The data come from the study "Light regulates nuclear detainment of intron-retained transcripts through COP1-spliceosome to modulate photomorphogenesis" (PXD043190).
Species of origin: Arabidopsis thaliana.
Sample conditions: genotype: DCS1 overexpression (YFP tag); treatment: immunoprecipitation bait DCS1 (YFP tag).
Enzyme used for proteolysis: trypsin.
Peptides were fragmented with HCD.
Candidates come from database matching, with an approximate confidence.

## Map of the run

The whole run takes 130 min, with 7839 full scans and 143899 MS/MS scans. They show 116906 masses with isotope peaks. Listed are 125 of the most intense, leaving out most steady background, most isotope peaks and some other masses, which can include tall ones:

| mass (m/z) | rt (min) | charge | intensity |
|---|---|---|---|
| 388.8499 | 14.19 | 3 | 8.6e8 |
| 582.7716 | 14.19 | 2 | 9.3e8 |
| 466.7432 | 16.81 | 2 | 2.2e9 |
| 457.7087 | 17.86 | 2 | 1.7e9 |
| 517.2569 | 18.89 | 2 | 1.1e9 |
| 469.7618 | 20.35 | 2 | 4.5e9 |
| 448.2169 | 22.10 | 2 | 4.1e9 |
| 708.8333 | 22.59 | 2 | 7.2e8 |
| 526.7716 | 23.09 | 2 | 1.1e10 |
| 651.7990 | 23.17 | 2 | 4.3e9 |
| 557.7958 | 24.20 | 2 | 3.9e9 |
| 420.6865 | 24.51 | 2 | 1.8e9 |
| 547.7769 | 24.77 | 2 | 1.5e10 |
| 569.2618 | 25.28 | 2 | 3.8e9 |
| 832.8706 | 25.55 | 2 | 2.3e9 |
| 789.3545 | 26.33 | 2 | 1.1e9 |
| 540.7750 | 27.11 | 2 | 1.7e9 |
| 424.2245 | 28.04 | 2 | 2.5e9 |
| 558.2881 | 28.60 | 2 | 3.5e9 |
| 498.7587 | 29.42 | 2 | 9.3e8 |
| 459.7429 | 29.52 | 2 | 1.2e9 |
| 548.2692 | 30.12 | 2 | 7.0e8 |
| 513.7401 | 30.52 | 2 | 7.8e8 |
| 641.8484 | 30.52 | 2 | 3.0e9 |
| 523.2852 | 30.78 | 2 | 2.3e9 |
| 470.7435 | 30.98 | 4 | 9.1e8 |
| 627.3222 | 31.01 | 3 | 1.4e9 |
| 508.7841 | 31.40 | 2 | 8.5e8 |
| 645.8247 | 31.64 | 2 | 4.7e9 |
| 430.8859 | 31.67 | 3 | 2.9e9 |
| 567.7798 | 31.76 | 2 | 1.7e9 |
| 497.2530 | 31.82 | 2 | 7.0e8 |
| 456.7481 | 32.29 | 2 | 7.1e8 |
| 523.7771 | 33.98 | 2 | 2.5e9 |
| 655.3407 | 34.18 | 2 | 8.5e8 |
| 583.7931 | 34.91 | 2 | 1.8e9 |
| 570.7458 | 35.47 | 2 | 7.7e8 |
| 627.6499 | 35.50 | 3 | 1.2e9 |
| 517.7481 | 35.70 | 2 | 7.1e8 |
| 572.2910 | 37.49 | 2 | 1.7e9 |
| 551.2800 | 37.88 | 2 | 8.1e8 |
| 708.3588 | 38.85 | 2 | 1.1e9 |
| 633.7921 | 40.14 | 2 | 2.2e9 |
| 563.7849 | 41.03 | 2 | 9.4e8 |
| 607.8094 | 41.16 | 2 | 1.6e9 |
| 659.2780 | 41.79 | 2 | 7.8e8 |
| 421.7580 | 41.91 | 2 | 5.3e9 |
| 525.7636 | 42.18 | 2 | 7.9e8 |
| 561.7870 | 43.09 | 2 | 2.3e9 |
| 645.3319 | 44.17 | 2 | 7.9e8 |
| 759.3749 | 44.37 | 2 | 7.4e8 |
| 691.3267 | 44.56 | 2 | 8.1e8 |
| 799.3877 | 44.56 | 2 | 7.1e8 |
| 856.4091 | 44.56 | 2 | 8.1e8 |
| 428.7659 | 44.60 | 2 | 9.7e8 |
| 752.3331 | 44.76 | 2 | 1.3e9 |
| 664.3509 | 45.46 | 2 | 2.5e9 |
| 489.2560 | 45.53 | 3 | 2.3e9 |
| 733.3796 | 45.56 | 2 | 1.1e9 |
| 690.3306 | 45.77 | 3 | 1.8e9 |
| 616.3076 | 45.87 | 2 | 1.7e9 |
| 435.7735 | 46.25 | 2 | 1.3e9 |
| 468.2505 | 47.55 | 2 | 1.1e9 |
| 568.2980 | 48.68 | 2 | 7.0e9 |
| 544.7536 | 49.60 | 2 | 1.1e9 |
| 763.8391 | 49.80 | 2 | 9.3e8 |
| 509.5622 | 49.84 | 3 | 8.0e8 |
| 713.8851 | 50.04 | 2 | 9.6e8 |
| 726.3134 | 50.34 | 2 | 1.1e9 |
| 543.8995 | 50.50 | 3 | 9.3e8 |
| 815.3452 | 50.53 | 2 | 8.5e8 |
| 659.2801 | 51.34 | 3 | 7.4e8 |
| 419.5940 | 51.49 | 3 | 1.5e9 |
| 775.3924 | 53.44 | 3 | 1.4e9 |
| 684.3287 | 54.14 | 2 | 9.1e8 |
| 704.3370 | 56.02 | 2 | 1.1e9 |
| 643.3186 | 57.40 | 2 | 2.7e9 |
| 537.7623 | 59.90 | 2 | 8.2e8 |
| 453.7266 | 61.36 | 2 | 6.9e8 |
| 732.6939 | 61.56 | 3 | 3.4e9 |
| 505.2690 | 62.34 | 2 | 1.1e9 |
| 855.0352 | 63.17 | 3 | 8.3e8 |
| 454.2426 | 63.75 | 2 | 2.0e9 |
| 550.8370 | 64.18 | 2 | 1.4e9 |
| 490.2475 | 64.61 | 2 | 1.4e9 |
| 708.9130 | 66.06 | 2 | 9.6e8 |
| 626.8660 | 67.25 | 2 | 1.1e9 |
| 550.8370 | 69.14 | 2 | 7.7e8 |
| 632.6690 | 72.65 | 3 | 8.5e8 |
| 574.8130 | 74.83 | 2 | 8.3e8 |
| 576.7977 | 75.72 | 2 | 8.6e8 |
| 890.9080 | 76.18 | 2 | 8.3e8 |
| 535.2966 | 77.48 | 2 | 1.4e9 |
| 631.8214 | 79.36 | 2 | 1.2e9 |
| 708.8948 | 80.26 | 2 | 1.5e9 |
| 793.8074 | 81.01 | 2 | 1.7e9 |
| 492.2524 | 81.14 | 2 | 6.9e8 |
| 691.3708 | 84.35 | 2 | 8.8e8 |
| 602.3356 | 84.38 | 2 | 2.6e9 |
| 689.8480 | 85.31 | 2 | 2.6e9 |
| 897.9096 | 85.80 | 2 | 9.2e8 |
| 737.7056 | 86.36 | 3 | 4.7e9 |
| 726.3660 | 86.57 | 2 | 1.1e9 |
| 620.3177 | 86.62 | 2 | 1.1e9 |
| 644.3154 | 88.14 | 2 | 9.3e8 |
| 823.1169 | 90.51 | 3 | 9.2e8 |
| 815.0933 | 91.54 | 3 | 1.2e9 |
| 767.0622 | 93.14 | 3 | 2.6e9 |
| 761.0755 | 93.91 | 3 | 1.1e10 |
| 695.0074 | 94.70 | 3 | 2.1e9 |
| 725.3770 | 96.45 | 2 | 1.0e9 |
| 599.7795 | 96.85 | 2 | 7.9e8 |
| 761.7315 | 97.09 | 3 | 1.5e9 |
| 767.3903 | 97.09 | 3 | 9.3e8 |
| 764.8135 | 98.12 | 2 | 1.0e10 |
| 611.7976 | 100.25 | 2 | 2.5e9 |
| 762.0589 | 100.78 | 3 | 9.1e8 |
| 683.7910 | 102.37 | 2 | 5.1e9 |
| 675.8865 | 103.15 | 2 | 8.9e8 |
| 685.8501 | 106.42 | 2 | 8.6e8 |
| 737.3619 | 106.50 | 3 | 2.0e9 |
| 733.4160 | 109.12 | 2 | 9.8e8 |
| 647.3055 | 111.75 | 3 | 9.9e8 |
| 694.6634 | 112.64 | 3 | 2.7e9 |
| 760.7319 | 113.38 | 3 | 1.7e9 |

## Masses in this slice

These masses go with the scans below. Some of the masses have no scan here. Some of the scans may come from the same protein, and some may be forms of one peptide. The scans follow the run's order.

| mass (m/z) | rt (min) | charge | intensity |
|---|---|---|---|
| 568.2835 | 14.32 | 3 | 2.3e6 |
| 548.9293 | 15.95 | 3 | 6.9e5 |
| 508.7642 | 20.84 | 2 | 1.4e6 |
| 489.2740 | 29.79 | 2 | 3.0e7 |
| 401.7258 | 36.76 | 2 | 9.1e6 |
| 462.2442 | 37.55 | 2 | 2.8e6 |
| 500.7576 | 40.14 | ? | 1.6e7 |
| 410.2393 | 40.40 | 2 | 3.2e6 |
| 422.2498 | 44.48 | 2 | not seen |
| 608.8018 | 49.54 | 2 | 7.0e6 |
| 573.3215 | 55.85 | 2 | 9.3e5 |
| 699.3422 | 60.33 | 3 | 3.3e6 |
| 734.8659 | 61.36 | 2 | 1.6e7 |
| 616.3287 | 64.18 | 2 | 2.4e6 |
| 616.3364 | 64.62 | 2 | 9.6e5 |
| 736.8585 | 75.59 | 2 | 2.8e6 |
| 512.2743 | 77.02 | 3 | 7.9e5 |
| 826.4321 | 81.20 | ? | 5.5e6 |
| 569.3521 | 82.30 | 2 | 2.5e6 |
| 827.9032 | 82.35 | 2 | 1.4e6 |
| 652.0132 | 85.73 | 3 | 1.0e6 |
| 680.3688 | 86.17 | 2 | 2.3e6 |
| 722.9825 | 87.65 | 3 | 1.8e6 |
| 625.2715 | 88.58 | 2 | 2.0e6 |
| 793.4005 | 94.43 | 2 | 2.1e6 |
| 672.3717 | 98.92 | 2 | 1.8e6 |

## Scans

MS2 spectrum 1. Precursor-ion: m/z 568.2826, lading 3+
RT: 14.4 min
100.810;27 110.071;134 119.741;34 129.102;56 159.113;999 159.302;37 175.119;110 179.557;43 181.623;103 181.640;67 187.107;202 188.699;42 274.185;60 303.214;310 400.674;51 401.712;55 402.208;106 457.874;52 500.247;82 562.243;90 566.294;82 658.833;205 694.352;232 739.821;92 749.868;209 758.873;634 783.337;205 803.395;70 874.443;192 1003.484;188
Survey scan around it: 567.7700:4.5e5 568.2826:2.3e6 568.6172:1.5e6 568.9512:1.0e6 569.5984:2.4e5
Peaks accounted for: y1 +R = 175.119; y2 +K = 303.214; y6 = 803.395; y6^2+ = 402.208; y7 +A = 874.443; y8 +E = 1003.484; y9^2+ +K = 566.294; y11^2+ +AN = 658.833; y12^2+ +A = 694.352; y13^2+ +E = 758.873; b2 +SV = 187.107; y13-H2O^2+ = 749.868; a2 = 159.113
Peptide call: SVEAANKEAQEQDKR
Match probability: 99%
Protein: Transmembrane protein (C24_LOCUS15394, A0A5S9XJV4)

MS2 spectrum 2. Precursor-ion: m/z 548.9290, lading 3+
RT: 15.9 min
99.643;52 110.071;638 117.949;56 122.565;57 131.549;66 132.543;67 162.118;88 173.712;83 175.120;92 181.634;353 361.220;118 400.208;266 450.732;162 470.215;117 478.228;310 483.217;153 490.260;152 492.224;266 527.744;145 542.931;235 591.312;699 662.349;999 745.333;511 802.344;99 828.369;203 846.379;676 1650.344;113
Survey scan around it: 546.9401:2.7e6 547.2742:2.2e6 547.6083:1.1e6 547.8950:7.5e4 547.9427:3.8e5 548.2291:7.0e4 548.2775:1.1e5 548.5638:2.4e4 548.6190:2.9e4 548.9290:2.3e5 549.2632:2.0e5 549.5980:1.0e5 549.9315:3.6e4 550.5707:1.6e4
Peaks accounted for: y1 +R = 175.120; y3 +VS = 361.220; y4 +E = 490.260; y5 +T = 591.312; y6 +A = 662.349; y7^2+ +H = 400.208; y8^2+ +T = 450.732; b6 = 745.333; b7 +T = 846.379; b8^2+ +H = 492.224; b9^2+ +A = 527.744; b7-H2O = 828.369; b8-H2O^2+ = 483.217; prec-H2O^3+ = 542.931; immonium H = 110.071
Peptide call: MRQEAETHATEVSR
Match probability: 99%
Protein: SH3 domain-containing protein 3 (SH3P3, Q8L7W0)

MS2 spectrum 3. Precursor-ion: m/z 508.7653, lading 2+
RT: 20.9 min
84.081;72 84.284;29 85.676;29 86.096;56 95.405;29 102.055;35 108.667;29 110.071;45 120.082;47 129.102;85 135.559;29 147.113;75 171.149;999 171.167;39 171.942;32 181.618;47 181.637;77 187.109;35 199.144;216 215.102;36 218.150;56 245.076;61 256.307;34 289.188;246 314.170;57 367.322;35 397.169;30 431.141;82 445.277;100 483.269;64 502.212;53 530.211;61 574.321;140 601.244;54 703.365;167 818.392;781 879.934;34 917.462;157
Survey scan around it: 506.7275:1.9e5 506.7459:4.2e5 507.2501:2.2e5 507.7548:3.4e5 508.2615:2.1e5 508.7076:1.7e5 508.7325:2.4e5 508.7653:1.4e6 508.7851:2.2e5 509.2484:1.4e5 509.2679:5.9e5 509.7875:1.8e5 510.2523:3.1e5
Peaks accounted for: y1 +K = 147.113; y2 +A = 218.150; y3 +A = 289.188; y5 +GV = 445.277; y6 +E = 574.321; y7 +E = 703.365; y8 +D = 818.392; y9 +V = 917.462; b2 +VV = 199.144; b3 +D = 314.170; y1-H2O = 129.102; a2 = 171.149; int(VD-CO) = 187.109; int(VD) = 215.102; int(DE) = 245.076; int(DEEG) = 431.141; immonium K-NH3 = 84.081; immonium E = 102.055
Peptide call: VVDEEGVAAK
Match probability: 99%
Protein: hypothetical protein (AT9943_LOCUS17769, A0A7G2FAQ8)

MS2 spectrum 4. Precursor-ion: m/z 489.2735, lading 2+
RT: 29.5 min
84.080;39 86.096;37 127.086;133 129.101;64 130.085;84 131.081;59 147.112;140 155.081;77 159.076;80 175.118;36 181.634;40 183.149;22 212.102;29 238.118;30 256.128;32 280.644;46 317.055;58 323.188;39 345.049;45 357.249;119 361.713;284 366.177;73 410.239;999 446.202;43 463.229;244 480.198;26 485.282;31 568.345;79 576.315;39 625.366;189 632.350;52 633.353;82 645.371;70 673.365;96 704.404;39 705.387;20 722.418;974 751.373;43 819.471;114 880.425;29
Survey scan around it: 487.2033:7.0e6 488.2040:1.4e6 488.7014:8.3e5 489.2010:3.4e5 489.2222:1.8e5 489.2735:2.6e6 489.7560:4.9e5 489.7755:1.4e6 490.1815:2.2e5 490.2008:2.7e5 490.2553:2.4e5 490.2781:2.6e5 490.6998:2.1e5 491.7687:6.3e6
Peaks accounted for: y1 +K = 147.112; y3 +PI = 357.249; y5 +PN = 568.345; y6 +G = 625.366; y7 +P = 722.418; y7^2+ = 361.713; y8 +P = 819.471; y8^2+ = 410.239; b2 +TG = 159.076; b3 +P = 256.128; y1-H2O = 129.101; y1-NH3 = 130.085; y7-NH3 = 705.387; b3-H2O = 238.118; a2 = 131.081; int(GP-CO) = 127.086; int(GP) = 155.081; int(PN) = 212.102; int(PGPN) = 366.177; int(PPGPN) = 463.229; int(PGPNPI) = 576.315; immonium K-NH3 = 84.080; immonium L/I = 86.096
Peptide call: TGPPGPNPIK
Match probability: 99%
Protein: Alpha/beta-Hydrolases superfamily protein (CLD1, F4KBJ3)

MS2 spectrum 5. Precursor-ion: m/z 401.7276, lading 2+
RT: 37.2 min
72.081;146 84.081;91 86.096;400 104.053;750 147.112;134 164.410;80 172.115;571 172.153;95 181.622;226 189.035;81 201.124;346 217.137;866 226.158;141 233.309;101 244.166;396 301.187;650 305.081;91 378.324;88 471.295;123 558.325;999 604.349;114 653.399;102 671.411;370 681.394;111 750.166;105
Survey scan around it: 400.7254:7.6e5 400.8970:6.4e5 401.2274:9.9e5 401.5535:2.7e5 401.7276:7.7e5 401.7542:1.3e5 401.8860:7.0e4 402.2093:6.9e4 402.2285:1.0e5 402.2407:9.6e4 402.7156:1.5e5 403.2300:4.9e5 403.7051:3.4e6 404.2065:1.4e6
Peaks accounted for: y1 +K = 147.112; y2 +P = 244.166; y3 +G = 301.187; y5 +GI = 471.295; y6 +S = 558.325; y7 +L = 671.411; y7-H2O = 653.399; a2 = 217.137; int(LS) = 201.124; immonium K-NH3 = 84.081; immonium L/I = 86.096; immonium M = 104.053
Peptide call: MLSGIGPK
Match probability: 99%
Protein: Protein HOTHEAD (HTH, Q9S746)

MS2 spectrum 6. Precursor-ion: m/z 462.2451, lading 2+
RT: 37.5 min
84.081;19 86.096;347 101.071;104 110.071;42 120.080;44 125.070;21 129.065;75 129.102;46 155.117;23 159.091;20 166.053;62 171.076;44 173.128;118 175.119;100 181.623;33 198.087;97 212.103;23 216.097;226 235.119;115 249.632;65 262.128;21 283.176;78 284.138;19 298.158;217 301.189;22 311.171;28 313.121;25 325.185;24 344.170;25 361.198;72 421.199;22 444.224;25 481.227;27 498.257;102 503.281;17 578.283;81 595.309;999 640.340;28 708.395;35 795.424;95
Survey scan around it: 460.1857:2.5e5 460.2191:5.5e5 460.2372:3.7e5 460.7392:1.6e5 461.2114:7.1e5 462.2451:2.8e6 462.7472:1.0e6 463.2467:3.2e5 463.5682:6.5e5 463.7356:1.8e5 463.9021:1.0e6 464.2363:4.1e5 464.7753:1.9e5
Peaks accounted for: y1 +R = 175.119; y2 +W = 361.198; y3 +H = 498.257; y4 +P = 595.309; y4^2+ = 298.158; y5 +I = 708.395; y6 +S = 795.424; b2 +GA = 129.065; b3 +S = 216.097; y2-NH3 = 344.170; y3-NH3 = 481.227; y4-NH3 = 578.283; b3-H2O = 198.087; b4-H2O = 311.171; a2 = 101.071; int(PH) = 235.119; int(PHW) = 421.199; immonium L/I = 86.096; immonium H = 110.071; immonium W = 159.091
Peptide call: GASIPHWR
Match probability: 99%
Protein: Alpha/beta-Hydrolases superfamily protein (CLD1, F4KBJ3)

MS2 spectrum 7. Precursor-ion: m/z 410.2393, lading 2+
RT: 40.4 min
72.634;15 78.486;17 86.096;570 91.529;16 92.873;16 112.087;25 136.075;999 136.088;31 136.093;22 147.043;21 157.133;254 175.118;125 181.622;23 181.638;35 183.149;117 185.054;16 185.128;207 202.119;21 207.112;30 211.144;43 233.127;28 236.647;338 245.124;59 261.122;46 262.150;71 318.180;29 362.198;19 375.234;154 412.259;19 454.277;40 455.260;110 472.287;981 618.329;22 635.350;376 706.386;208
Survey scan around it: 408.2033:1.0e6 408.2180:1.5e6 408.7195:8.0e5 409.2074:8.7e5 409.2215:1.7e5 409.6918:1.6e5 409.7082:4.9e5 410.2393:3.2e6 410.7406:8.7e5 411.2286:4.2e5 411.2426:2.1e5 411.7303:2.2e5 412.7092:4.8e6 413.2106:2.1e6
Peaks accounted for: y1 +R = 175.118; y2 +S = 262.150; y3 +I = 375.234; y4 +P = 472.287; y4^2+ = 236.647; y5 +Y = 635.350; y5^2+ = 318.180; y6 +A = 706.386; b2 +LA = 185.128; y2-NH3 = 245.124; y4-H2O = 454.277; y4-NH3 = 455.260; y5-NH3 = 618.329; a2 = 157.133; int(PI-CO) = 183.149; int(PI) = 211.144; int(YP-CO) = 233.127; int(YP) = 261.122; immonium L/I = 86.096; immonium R-NH3 = 112.087; immonium Y = 136.075
Peptide call: LAYPISR
Match probability: 99%
Protein: Protein HOTHEAD (HTH, Q9S746)

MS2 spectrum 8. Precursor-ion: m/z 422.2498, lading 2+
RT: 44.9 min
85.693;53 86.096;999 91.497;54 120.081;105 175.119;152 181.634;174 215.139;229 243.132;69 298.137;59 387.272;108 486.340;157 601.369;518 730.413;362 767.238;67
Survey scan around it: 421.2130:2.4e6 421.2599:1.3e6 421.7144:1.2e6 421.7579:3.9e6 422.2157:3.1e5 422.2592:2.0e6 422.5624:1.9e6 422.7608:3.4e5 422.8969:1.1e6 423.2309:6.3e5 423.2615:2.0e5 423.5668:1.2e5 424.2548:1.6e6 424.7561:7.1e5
Peaks accounted for: y1 +R = 175.119; y3 +LV = 387.272; y4 +V = 486.340; y5 +D = 601.369; y6 +E = 730.413; b2 +IE = 243.132; a2 = 215.139; immonium L/I = 86.096
Peptide call: IEDVLVR
Match probability: 98%
Protein: CHD3-type chromatin-remodeling factor PICKLE (PKL, Q9S775)

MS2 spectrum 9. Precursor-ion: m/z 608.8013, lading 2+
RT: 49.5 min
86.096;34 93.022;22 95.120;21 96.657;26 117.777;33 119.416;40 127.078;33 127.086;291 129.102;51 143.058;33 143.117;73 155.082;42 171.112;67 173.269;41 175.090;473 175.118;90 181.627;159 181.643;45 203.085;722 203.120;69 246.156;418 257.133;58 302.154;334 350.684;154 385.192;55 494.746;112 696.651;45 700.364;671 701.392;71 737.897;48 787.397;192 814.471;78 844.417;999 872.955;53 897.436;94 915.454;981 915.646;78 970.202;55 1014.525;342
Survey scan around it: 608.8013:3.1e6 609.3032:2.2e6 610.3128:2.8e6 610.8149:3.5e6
Peaks accounted for: y1 +R = 175.118; y2 +A = 246.156; y6 = 700.364; y6^2+ = 350.684; y7 +S = 787.397; y8 +G = 844.417; y9 +A = 915.454; y10 +V = 1014.525; b2 +AM = 203.085; b3 +V = 302.154; y7-H2O^2+ = 385.192; y9-H2O = 897.436; a2 = 175.090; int(VA-CO) = 143.117; int(VA) = 171.112; immonium L/I = 86.096
Peptide call: AMVAGSPLEDAR
Match probability: 99%
Protein: SH3 domain-containing protein 3 (SH3P3, Q8L7W0)

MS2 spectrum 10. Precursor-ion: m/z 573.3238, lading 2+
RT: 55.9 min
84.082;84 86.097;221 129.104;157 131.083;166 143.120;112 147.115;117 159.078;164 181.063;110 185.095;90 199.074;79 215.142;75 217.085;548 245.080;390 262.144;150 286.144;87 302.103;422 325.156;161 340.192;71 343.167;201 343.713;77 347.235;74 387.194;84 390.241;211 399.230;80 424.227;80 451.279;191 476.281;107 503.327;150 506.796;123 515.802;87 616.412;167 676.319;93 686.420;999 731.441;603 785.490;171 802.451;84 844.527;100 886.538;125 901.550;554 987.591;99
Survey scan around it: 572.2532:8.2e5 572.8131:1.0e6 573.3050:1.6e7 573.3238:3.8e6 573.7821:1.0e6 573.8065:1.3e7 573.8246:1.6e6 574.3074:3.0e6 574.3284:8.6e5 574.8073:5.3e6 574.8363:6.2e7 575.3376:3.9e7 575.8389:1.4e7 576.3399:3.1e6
Peaks accounted for: y1 +K = 147.115; y3 +SL = 347.235; y4 +E = 476.281; y6 +PI = 686.420; y6^2+ = 343.713; y7 +V = 785.490; y8 +T = 886.538; y9 +T = 987.591; b2 +SA = 159.078; y1-H2O = 129.104; b4-H2O = 343.167; a2 = 131.083; int(PIE) = 340.192; int(TTVP) = 399.230; immonium K-NH3 = 84.082; immonium L/I = 86.097
Peptide call: SATTVPIESLK
Match probability: 99%
Protein: Glycerol-3-phosphate 2-O-acyltransferase 4 (GPAT4, Q9LMM0)
Likely co-fragmented peptide: DEGIDLLKDK (2+), giving b2 = 245.080; y2 = 262.144; b3 = 302.103; y3 = 390.241; y4 = 503.327; y5 = 616.412; y6 = 731.441; y7 = 844.527; y8 = 901.550

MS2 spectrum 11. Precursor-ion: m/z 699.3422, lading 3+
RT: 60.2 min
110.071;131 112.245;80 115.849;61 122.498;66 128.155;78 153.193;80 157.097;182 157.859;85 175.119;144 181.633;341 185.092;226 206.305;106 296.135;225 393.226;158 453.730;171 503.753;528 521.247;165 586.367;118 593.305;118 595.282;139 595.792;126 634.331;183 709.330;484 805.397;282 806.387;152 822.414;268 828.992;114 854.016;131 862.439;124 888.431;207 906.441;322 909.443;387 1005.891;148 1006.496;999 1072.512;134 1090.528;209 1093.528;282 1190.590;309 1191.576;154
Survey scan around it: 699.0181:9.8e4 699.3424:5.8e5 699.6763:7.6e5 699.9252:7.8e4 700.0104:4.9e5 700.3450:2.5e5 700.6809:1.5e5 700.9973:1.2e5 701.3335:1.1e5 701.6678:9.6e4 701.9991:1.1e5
Peaks accounted for: y1 +R = 175.119; y3 +FA = 393.226; y5 +SD = 595.282; y6 +N = 709.330; y7 +I = 822.414; y8 +S = 909.443; y9 +P = 1006.496; y9^2+ = 503.753; y10 +S = 1093.528; y11 +P = 1190.590; y11^2+ = 595.792; b3 +SAH = 296.135; b5 +PQ = 521.247; b6 +I = 634.331; b8 +GN = 805.397; b9 +T = 906.441; b9^2+ = 453.730; b11 +PS = 1090.528; b9-H2O = 888.431; b11-H2O = 1072.512; int(PS-CO) = 157.097; int(PS) = 185.092; immonium H = 110.071
Peptide call: SAHPQIGNTPSPSINSDFAR
Match probability: 99%
Protein: Uric acid degradation bifunctional protein TTL (TTL, Q9LVM5)

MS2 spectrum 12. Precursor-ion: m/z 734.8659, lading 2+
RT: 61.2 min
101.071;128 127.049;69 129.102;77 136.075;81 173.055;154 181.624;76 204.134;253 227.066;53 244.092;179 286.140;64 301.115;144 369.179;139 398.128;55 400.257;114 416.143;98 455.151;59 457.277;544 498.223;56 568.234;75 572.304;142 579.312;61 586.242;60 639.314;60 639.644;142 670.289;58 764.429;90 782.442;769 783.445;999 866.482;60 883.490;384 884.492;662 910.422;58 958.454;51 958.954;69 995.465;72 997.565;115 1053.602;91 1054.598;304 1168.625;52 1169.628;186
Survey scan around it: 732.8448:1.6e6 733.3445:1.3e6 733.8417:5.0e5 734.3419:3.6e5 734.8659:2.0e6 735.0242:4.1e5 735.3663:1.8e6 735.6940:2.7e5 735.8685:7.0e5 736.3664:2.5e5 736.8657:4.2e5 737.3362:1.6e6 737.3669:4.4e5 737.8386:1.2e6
Peaks accounted for: y2 +GK = 204.134; y4 +PV = 400.257; y5 +G = 457.277; y6 +D = 572.304; y8 +PL = 782.442; y9 +T = 883.490; y11 +GL = 1053.602; y12 +D = 1168.625; b2 +GD = 173.055; b3 +Q = 301.115; b4 +D = 416.143; b6 +GL = 586.242; y1-H2O = 129.102; y8-H2O = 764.429; b4-H2O = 398.128; b5-H2O = 455.151; b6-H2O = 568.234; int(DQ) = 244.092; int(DGL) = 286.140; int(DGPV) = 369.179; int(PLDGPV) = 579.312; immonium Q = 101.071
Peptide call: GDQDGLTPLDGPVGK
Match probability: 99%
Protein: Alpha/beta-Hydrolases superfamily protein (CLD1, F4KBJ3)

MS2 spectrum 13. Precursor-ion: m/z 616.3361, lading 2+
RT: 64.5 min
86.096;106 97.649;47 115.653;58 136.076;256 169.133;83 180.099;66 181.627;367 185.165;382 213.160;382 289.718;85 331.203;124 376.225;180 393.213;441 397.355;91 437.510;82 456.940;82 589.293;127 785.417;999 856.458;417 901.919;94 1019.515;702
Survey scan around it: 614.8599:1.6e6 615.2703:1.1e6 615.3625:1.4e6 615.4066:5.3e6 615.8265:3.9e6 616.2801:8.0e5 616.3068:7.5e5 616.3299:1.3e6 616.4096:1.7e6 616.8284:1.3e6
Peaks accounted for: y3 +VGR = 331.203; y5 +EE = 589.293; y7 +PV = 785.417; y7^2+ = 393.213; y8 +A = 856.458; y9 +Y = 1019.515; b2 +VL = 213.160; b3 +Y = 376.225; a2 = 185.165; immonium L/I = 86.096; immonium Y = 136.076
Peptide call: VLYAPVEEVGR
Match probability: 99%
Protein: hypothetical protein (At3g16220, A0A7G2EQP8)

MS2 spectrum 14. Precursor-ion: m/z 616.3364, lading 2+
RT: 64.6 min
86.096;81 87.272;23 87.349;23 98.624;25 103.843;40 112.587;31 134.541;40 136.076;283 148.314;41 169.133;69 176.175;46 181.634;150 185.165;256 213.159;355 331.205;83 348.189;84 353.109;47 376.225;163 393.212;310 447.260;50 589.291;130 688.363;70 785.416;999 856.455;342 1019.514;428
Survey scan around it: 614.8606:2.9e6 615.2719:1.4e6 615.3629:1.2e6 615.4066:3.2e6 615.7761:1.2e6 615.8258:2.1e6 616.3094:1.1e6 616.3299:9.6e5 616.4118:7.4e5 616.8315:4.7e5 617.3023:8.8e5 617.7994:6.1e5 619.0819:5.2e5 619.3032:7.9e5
The same precursor as scan 13 and at about the same time. Recurring here: scan 13's b2, b3, y3, y5, y7, y7^2+, y8 and y9.
Peaks accounted for: y3 +VGR = 331.205; y5 +EE = 589.291; y6 +V = 688.363; y7 +P = 785.416; y7^2+ = 393.212; y8 +A = 856.455; y9 +Y = 1019.514; b2 +VL = 213.159; b3 +Y = 376.225; b4 +A = 447.260; a2 = 185.165; int(LYA) = 348.189; immonium L/I = 86.096; immonium Y = 136.076
Peptide call: VLYAPVEEVGR
Match probability: 99%
Protein: hypothetical protein (At3g16220, A0A7G2EQP8)

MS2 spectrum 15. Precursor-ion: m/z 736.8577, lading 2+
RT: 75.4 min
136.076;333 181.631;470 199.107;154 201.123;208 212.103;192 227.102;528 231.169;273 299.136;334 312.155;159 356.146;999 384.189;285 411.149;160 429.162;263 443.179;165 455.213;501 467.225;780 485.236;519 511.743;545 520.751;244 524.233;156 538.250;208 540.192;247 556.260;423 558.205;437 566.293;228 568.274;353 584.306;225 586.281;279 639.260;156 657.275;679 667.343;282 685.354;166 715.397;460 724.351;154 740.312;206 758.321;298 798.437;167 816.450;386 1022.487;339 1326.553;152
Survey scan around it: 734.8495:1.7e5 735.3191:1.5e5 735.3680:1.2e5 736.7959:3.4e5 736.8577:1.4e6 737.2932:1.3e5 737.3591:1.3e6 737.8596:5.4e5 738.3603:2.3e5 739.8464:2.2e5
Peaks accounted for: y2 +VL = 231.169; y7 = 715.397; y8 +T = 816.450; b4 = 429.162; b5 +E = 558.205; b6 +V = 657.275; b7 +T = 758.321; y8-H2O = 798.437; b4-H2O = 411.149; b5-H2O = 540.192; b6-H2O = 639.260; b7-H2O = 740.312; int(PEE) = 356.146; int(PASQ) = 384.189; int(SPEE) = 443.179; int(PEEV) = 455.213; int(PASQT) = 485.236; int(PEEVT) = 556.260; int(PASQTV) = 584.306
Peptide call: DSPEEVTPASQTVL
Match probability: 90%
Protein: Alpha/beta-Hydrolases superfamily protein (CLD1, F4KBJ3)

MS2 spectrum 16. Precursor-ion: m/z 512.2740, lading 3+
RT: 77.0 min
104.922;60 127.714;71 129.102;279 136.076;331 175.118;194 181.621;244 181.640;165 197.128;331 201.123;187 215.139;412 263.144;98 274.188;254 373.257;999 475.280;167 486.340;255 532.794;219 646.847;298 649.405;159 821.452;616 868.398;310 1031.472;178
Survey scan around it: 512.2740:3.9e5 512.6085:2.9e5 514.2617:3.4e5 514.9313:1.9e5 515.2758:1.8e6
Peaks accounted for: y1 +R = 175.118; y2 +V = 274.188; y3 +V = 373.257; y4 +I = 486.340; y5 +Y = 649.405; y7 +GD = 821.452; y8^2+ +K = 475.280; y9^2+ +D = 532.794; y11^2+ +DL = 646.847; b8-H2O = 868.398; b9-H2O = 1031.472; a2 = 215.139; immonium Y = 136.076
Peptide call: ELDLDKGDYIVVR
Match probability: 99%
Protein: SH3 domain-containing protein 3 (SH3P3, Q8L7W0)

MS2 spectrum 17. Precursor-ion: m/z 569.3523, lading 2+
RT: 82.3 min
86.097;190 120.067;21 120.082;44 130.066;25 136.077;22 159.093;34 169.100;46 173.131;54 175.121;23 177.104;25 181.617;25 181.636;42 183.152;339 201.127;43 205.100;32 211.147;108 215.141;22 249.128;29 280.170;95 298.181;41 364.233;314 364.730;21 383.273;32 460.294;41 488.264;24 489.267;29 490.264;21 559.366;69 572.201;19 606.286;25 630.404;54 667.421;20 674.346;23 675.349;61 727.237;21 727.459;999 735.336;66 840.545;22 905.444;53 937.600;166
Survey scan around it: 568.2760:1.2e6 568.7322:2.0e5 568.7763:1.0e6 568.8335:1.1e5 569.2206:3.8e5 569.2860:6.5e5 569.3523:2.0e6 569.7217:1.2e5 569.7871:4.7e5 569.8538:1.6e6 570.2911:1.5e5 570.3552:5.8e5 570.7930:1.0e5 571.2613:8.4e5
Peaks accounted for: y1 +R = 175.121; y4 +ALT = 460.294; y5 +V = 559.366; y6 +A = 630.404; y7 +P = 727.459; y7^2+ = 364.233; y8 +I = 840.545; y9 +P = 937.600; b2 +LS = 201.127; b3 +P = 298.181; b3-H2O = 280.170; a2 = 173.131; int(PA) = 169.100; int(PI-CO) = 183.152; int(PI) = 211.147; int(LT) = 215.141; immonium L/I = 86.097
Peptide call: LSPIPAVALTR
Match probability: 99%
Protein: Glycerol-3-phosphate 2-O-acyltransferase 4 (GPAT4, Q9LMM0) (or a close relative)

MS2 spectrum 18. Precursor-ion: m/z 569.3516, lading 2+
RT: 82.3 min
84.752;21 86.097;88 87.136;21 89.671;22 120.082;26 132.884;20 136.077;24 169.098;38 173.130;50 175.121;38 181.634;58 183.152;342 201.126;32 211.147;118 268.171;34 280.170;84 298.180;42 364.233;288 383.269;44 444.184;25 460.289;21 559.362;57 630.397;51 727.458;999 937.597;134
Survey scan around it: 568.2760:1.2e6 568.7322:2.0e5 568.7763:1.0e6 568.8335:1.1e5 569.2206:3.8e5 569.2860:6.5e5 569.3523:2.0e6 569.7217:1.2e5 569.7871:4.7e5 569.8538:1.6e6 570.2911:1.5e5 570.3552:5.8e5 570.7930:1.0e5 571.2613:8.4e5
The same precursor as scan 17 and at about the same time. The peaks in common include that scan's b3, y1, y4, y5, y6, y7, y7^2+ and y9.
Peaks accounted for: y1 +R = 175.121; y4 +ALT = 460.289; y5 +V = 559.362; y6 +A = 630.397; y7 +P = 727.458; y7^2+ = 364.233; y9 +PI = 937.597; b2 +LS = 201.126; b3 +P = 298.180; b3-H2O = 280.170; a2 = 173.130; int(PA) = 169.098; int(PI-CO) = 183.152; int(PI) = 211.147; int(PAV) = 268.171; immonium L/I = 86.097
Peptide call: LSPIPAVALTR
Match probability: 99%
Protein: Glycerol-3-phosphate 2-O-acyltransferase 4 (GPAT4, Q9LMM0) (or a close relative)

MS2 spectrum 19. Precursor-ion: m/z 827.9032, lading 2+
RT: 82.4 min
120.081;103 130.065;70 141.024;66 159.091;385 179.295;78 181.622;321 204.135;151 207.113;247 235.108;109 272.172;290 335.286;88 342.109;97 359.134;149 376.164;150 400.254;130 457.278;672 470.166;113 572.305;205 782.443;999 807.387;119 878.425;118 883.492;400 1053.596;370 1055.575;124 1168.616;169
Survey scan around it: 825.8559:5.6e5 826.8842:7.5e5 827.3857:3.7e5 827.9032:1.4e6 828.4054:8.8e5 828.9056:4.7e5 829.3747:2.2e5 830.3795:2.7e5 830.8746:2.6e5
Compared with scan 12, this peptide measures about 186.07 Da heavier. Recurring here: that scan's y2, y4, y5, y6, y8, y9, y11 and y12. Moved by the same mass: scan 12's b2 to 359.134 (b3 here).
Peaks accounted for: y2 +GK = 204.135; y4 +PV = 400.254; y5 +G = 457.278; y6 +D = 572.305; y8 +PL = 782.443; y9 +T = 883.492; y11 +GL = 1053.596; y12 +D = 1168.616; b3 +WGD = 359.134; b4-NH3 = 470.166; immonium W = 159.091
Peptide call: WGDQDGLTPLDGPVGK
Match probability: 99%
Protein: Alpha/beta-Hydrolases superfamily protein (CLD1, F4KBJ3)

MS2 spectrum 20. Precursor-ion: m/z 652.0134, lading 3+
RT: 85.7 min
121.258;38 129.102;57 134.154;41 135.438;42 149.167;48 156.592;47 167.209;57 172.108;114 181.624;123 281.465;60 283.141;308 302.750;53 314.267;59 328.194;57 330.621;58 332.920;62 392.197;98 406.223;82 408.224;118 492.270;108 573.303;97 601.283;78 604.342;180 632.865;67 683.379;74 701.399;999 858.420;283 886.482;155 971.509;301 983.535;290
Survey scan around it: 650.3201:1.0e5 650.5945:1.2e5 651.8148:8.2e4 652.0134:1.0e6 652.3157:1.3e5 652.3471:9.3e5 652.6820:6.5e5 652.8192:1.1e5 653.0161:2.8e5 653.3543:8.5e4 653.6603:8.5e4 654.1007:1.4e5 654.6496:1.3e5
Peaks accounted for: y3 +NFK = 408.224; y5 +PV = 604.342; y6 +P = 701.399; y8 +GQ = 886.482; y9 +P = 983.535; y9^2+ = 492.270; b5 = 601.283; b8 +VTG = 858.420; b9 +L = 971.509; y1-H2O = 129.102; b7-H2O^2+ = 392.197; int(PGQ) = 283.141
Peptide call: KEDDLVTGLPGQPPVNFK
Match probability: 90%
Protein: Serine carboxypeptidase-like 35 (SCPL35, Q9LEY1)

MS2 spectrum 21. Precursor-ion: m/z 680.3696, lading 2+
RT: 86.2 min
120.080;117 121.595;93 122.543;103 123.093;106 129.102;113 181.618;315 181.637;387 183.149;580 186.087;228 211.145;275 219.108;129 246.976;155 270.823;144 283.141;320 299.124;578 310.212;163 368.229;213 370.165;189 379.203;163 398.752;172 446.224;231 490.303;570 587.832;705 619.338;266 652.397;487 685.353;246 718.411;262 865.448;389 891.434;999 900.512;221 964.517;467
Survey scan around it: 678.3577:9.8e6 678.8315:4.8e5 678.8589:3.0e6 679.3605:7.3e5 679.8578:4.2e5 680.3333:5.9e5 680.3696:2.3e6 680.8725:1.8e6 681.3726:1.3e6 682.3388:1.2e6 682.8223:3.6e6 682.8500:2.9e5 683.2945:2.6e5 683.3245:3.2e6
Peaks accounted for: y4 = 490.303; y5 +E = 619.338; y6 +V = 718.411; y7 +M(ox) = 865.448; y8 +V = 964.517; y10^2+ +PI = 587.832; b2 +AN = 186.087; b3 +P = 283.141; y1-H2O = 129.102; b4-NH3 = 379.203; int(PIV) = 310.212; immonium F = 120.080
Peptide call: ANPIVM(ox)VEPFVK
Match probability: 99%
Protein: Glycerol-3-phosphate 2-O-acyltransferase 4 (GPAT4, Q9LMM0)

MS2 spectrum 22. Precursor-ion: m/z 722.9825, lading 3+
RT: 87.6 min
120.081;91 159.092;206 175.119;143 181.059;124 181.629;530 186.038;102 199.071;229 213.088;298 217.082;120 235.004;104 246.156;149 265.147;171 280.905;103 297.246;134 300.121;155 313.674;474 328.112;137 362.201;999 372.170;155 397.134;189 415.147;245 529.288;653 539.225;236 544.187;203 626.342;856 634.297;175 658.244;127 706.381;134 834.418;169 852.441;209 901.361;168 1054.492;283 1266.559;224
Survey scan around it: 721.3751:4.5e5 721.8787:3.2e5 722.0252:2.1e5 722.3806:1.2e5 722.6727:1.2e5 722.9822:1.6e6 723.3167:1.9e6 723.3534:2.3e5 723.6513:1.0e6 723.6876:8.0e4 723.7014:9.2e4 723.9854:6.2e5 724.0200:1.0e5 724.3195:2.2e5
Peaks accounted for: y1 +R = 175.119; y2 +A = 246.156; y4 +PW = 529.288; y4^2+ = 265.147; y5 +P = 626.342; y5^2+ = 313.674; y6^2+ +P = 362.201; y7 +E = 852.441; y9 +SD = 1054.492; y11 +PD = 1266.559; b2 +ES = 217.082; b8 = 901.361; y7-H2O = 834.418; b2-H2O = 199.071; b3-H2O = 328.112; int(PD) = 213.088; int(PDS) = 300.121; int(WAN) = 372.170; int(PDSD) = 415.147; int(PDSDE) = 544.187; immonium W = 159.092
Peptide call: ESEPSWANPDSDEPPPWAR
Match probability: 99%
Protein: Transmembrane protein (C24_LOCUS15394, A0A5S9XJV4)

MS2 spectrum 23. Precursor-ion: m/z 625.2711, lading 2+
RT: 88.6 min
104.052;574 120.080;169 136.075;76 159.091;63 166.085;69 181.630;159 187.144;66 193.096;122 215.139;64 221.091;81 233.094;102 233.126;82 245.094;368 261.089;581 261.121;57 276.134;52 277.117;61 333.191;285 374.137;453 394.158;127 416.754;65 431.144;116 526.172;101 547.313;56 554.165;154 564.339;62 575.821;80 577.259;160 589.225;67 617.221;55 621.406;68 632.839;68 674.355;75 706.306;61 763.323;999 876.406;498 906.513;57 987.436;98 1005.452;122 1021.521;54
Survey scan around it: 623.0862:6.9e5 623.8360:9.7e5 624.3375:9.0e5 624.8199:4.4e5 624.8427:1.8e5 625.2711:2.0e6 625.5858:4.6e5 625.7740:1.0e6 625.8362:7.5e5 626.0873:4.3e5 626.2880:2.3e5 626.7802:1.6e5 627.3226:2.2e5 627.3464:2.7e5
Peaks accounted for: y2 +WK = 333.191; y4 +DE = 577.259; y5 +E = 706.306; y6 +G = 763.323; y7 +I = 876.406; y8 +E = 1005.452; b2 +(ac)-AM = 245.094; b3 +E = 374.137; y8-H2O = 987.436; int(ME-CO) = 233.094; int(ME) = 261.089; immonium M = 104.052; immonium W = 159.091
Peptide call: (ac)-AMEIGEDEWK
Match probability: 99%
Protein: Uric acid degradation bifunctional protein TTL (TTL, Q9LVM5)

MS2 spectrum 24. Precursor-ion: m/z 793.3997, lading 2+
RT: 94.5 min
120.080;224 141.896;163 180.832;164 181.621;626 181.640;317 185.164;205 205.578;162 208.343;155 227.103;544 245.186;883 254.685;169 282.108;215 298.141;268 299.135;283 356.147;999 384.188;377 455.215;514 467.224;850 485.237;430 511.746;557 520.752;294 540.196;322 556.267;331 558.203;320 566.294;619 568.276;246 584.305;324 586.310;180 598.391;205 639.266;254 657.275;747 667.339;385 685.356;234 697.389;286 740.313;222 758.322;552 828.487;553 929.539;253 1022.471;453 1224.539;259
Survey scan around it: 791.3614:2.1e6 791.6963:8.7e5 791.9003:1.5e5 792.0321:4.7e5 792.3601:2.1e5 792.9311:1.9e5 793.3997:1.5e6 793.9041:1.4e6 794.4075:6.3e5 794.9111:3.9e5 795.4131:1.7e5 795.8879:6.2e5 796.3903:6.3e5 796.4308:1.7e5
Against scan 15, this peptide measures about 113.08 Da heavier. Recurring here: scan 15's b5, b6 and b7. Shifted by that mass: that scan's y7 to 828.487 (y8 here), y8 to 929.539 (y9 here).
Peaks accounted for: y2 +LL = 245.186; y8 = 828.487; y9 +T = 929.539; b5 = 558.203; b6 +V = 657.275; b7 +T = 758.322; b3-H2O = 282.108; b5-H2O = 540.196; b6-H2O = 639.266; b7-H2O = 740.313; b12-H2O = 1224.539; int(PEE) = 356.147; int(PASQ) = 384.188; int(PEEV) = 455.215; int(PASQT) = 485.237; int(PEEVT) = 556.267; int(PASQTV) = 584.305
Peptide call: DSPEEVTPASQTVLL
Match probability: 90%
Protein: Alpha/beta-Hydrolases superfamily protein (CLD1, F4KBJ3)

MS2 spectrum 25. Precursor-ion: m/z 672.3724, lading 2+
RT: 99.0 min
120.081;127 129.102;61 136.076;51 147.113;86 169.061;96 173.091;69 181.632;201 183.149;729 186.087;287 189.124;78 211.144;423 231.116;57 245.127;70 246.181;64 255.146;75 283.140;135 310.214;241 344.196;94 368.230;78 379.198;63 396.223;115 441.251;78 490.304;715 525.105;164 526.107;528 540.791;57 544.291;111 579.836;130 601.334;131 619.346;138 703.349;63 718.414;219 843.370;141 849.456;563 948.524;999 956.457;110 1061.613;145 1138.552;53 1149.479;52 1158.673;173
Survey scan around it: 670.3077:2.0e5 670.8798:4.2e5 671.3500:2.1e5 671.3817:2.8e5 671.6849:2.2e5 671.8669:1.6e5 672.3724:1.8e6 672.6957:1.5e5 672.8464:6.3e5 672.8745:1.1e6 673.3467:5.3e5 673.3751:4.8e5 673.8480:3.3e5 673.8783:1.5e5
Relative to scan 21, this peptide measures about 15.99 Da lighter. Recurring here: scan 21's b2, b3, y4, y5 and y6. Shifted by that mass, divided by the ion's charge: scan 21's y7 to 849.456, y8 to 948.524, y10^2+ to 579.836.
Peaks accounted for: y1 +K = 147.113; y2 +V = 246.181; y4 +PF = 490.304; y5 +E = 619.346; y6 +V = 718.414; y7 +M = 849.456; y8 +V = 948.524; y9 +I = 1061.613; y10^2+ +P = 579.836; b2 +AN = 186.087; b3 +P = 283.140; b4 +I = 396.223; y1-H2O = 129.102; y5-H2O = 601.334; b2-NH3 = 169.061; b4-NH3 = 379.198; a3 = 255.146; a4 = 368.230; int(PI-CO) = 183.149; int(PI) = 211.144; int(VM) = 231.116; int(PF) = 245.127; int(PIV) = 310.214; int(PFV) = 344.196; int(PIVM) = 441.251; immonium F = 120.081
Peptide call: ANPIVMVEPFVK
Match probability: 99%
Protein: Glycerol-3-phosphate 2-O-acyltransferase 4 (GPAT4, Q9LMM0)

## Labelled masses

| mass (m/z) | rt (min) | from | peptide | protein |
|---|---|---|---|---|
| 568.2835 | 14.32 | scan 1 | SVEAANKEAQEQDKR | Transmembrane protein (A0A5S9XJV4) |
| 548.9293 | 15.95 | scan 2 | MRQEAETHATEVSR | SH3P3 |
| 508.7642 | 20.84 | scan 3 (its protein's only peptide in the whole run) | VVDEEGVAAK | hypothetical protein (A0A7G2FAQ8) (rests on one peptide) |
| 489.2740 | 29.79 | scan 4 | TGPPGPNPIK | CLD1 |
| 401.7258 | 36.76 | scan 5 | MLSGIGPK | HTH |
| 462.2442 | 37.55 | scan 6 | GASIPHWR | CLD1 |
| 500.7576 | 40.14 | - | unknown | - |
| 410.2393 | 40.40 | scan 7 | LAYPISR | HTH |
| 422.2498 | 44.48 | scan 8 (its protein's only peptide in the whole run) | IEDVLVR | PKL (rests on one peptide) |
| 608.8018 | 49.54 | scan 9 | AMVAGSPLEDAR | SH3P3 |
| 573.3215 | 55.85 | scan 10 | SATTVPIESLK | GPAT4 |
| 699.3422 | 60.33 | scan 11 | SAHPQIGNTPSPSINSDFAR | TTL |
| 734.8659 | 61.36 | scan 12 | GDQDGLTPLDGPVGK | CLD1 |
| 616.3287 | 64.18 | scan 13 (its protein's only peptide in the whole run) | VLYAPVEEVGR | hypothetical protein (A0A7G2EQP8) (rests on one peptide) |
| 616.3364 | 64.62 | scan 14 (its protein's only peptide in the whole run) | VLYAPVEEVGR | hypothetical protein (A0A7G2EQP8) (rests on one peptide) |
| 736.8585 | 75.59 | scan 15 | DSPEEVTPASQTVL | CLD1 |
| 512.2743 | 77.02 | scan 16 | ELDLDKGDYIVVR | SH3P3 |
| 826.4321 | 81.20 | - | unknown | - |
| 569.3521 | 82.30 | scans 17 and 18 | LSPIPAVALTR | GPAT4 (or a close relative) |
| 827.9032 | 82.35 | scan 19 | WGDQDGLTPLDGPVGK | CLD1 |
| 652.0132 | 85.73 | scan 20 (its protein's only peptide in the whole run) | KEDDLVTGLPGQPPVNFK | SCPL35 (rests on one peptide) |
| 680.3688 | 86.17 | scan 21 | ANPIVM(ox)VEPFVK | GPAT4 |
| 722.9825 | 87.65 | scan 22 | ESEPSWANPDSDEPPPWAR | Transmembrane protein (A0A5S9XJV4) |
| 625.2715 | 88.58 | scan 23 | (ac)-AMEIGEDEWK | TTL |
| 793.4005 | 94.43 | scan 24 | DSPEEVTPASQTVLL | CLD1 |
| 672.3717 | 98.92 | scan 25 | ANPIVMVEPFVK | GPAT4 |

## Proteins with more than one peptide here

- Scans 1 and 22: 2 peptides of Transmembrane protein (C24_LOCUS15394, A0A5S9XJV4). These scans cover residues 69-87 and 163-177 of its 181 residues.
- Scans 2, 9 and 16: 3 peptides of SH3 domain-containing protein 3 (SH3P3, Q8L7W0). These scans cover residues 143-154, 163-176 and 299-311 of its 351 residues.
- Scans 4, 6, 12, 15, 19 and 24: 6 peptides of Alpha/beta-Hydrolases superfamily protein (CLD1, F4KBJ3). These scans cover residues 81-95, 100-107, 291-300 and 313-328 of its 374 residues.
- Scans 5 and 7: 2 peptides of Protein HOTHEAD (HTH, Q9S746). These scans cover residues 303-310 and 428-434 of its 594 residues.
- Scans 10, 17, 18, 21 and 25: 3 peptides of Glycerol-3-phosphate 2-O-acyltransferase 4 (GPAT4, Q9LMM0). These scans cover residues 130-141, 219-229 and 342-352 of its 503 residues. 1 of the peptides could also come from a close relative.
- Scans 11 and 23: 2 peptides of Uric acid degradation bifunctional protein TTL (TTL, Q9LVM5). These scans cover residues 2-11 and 56-75 of its 324 residues.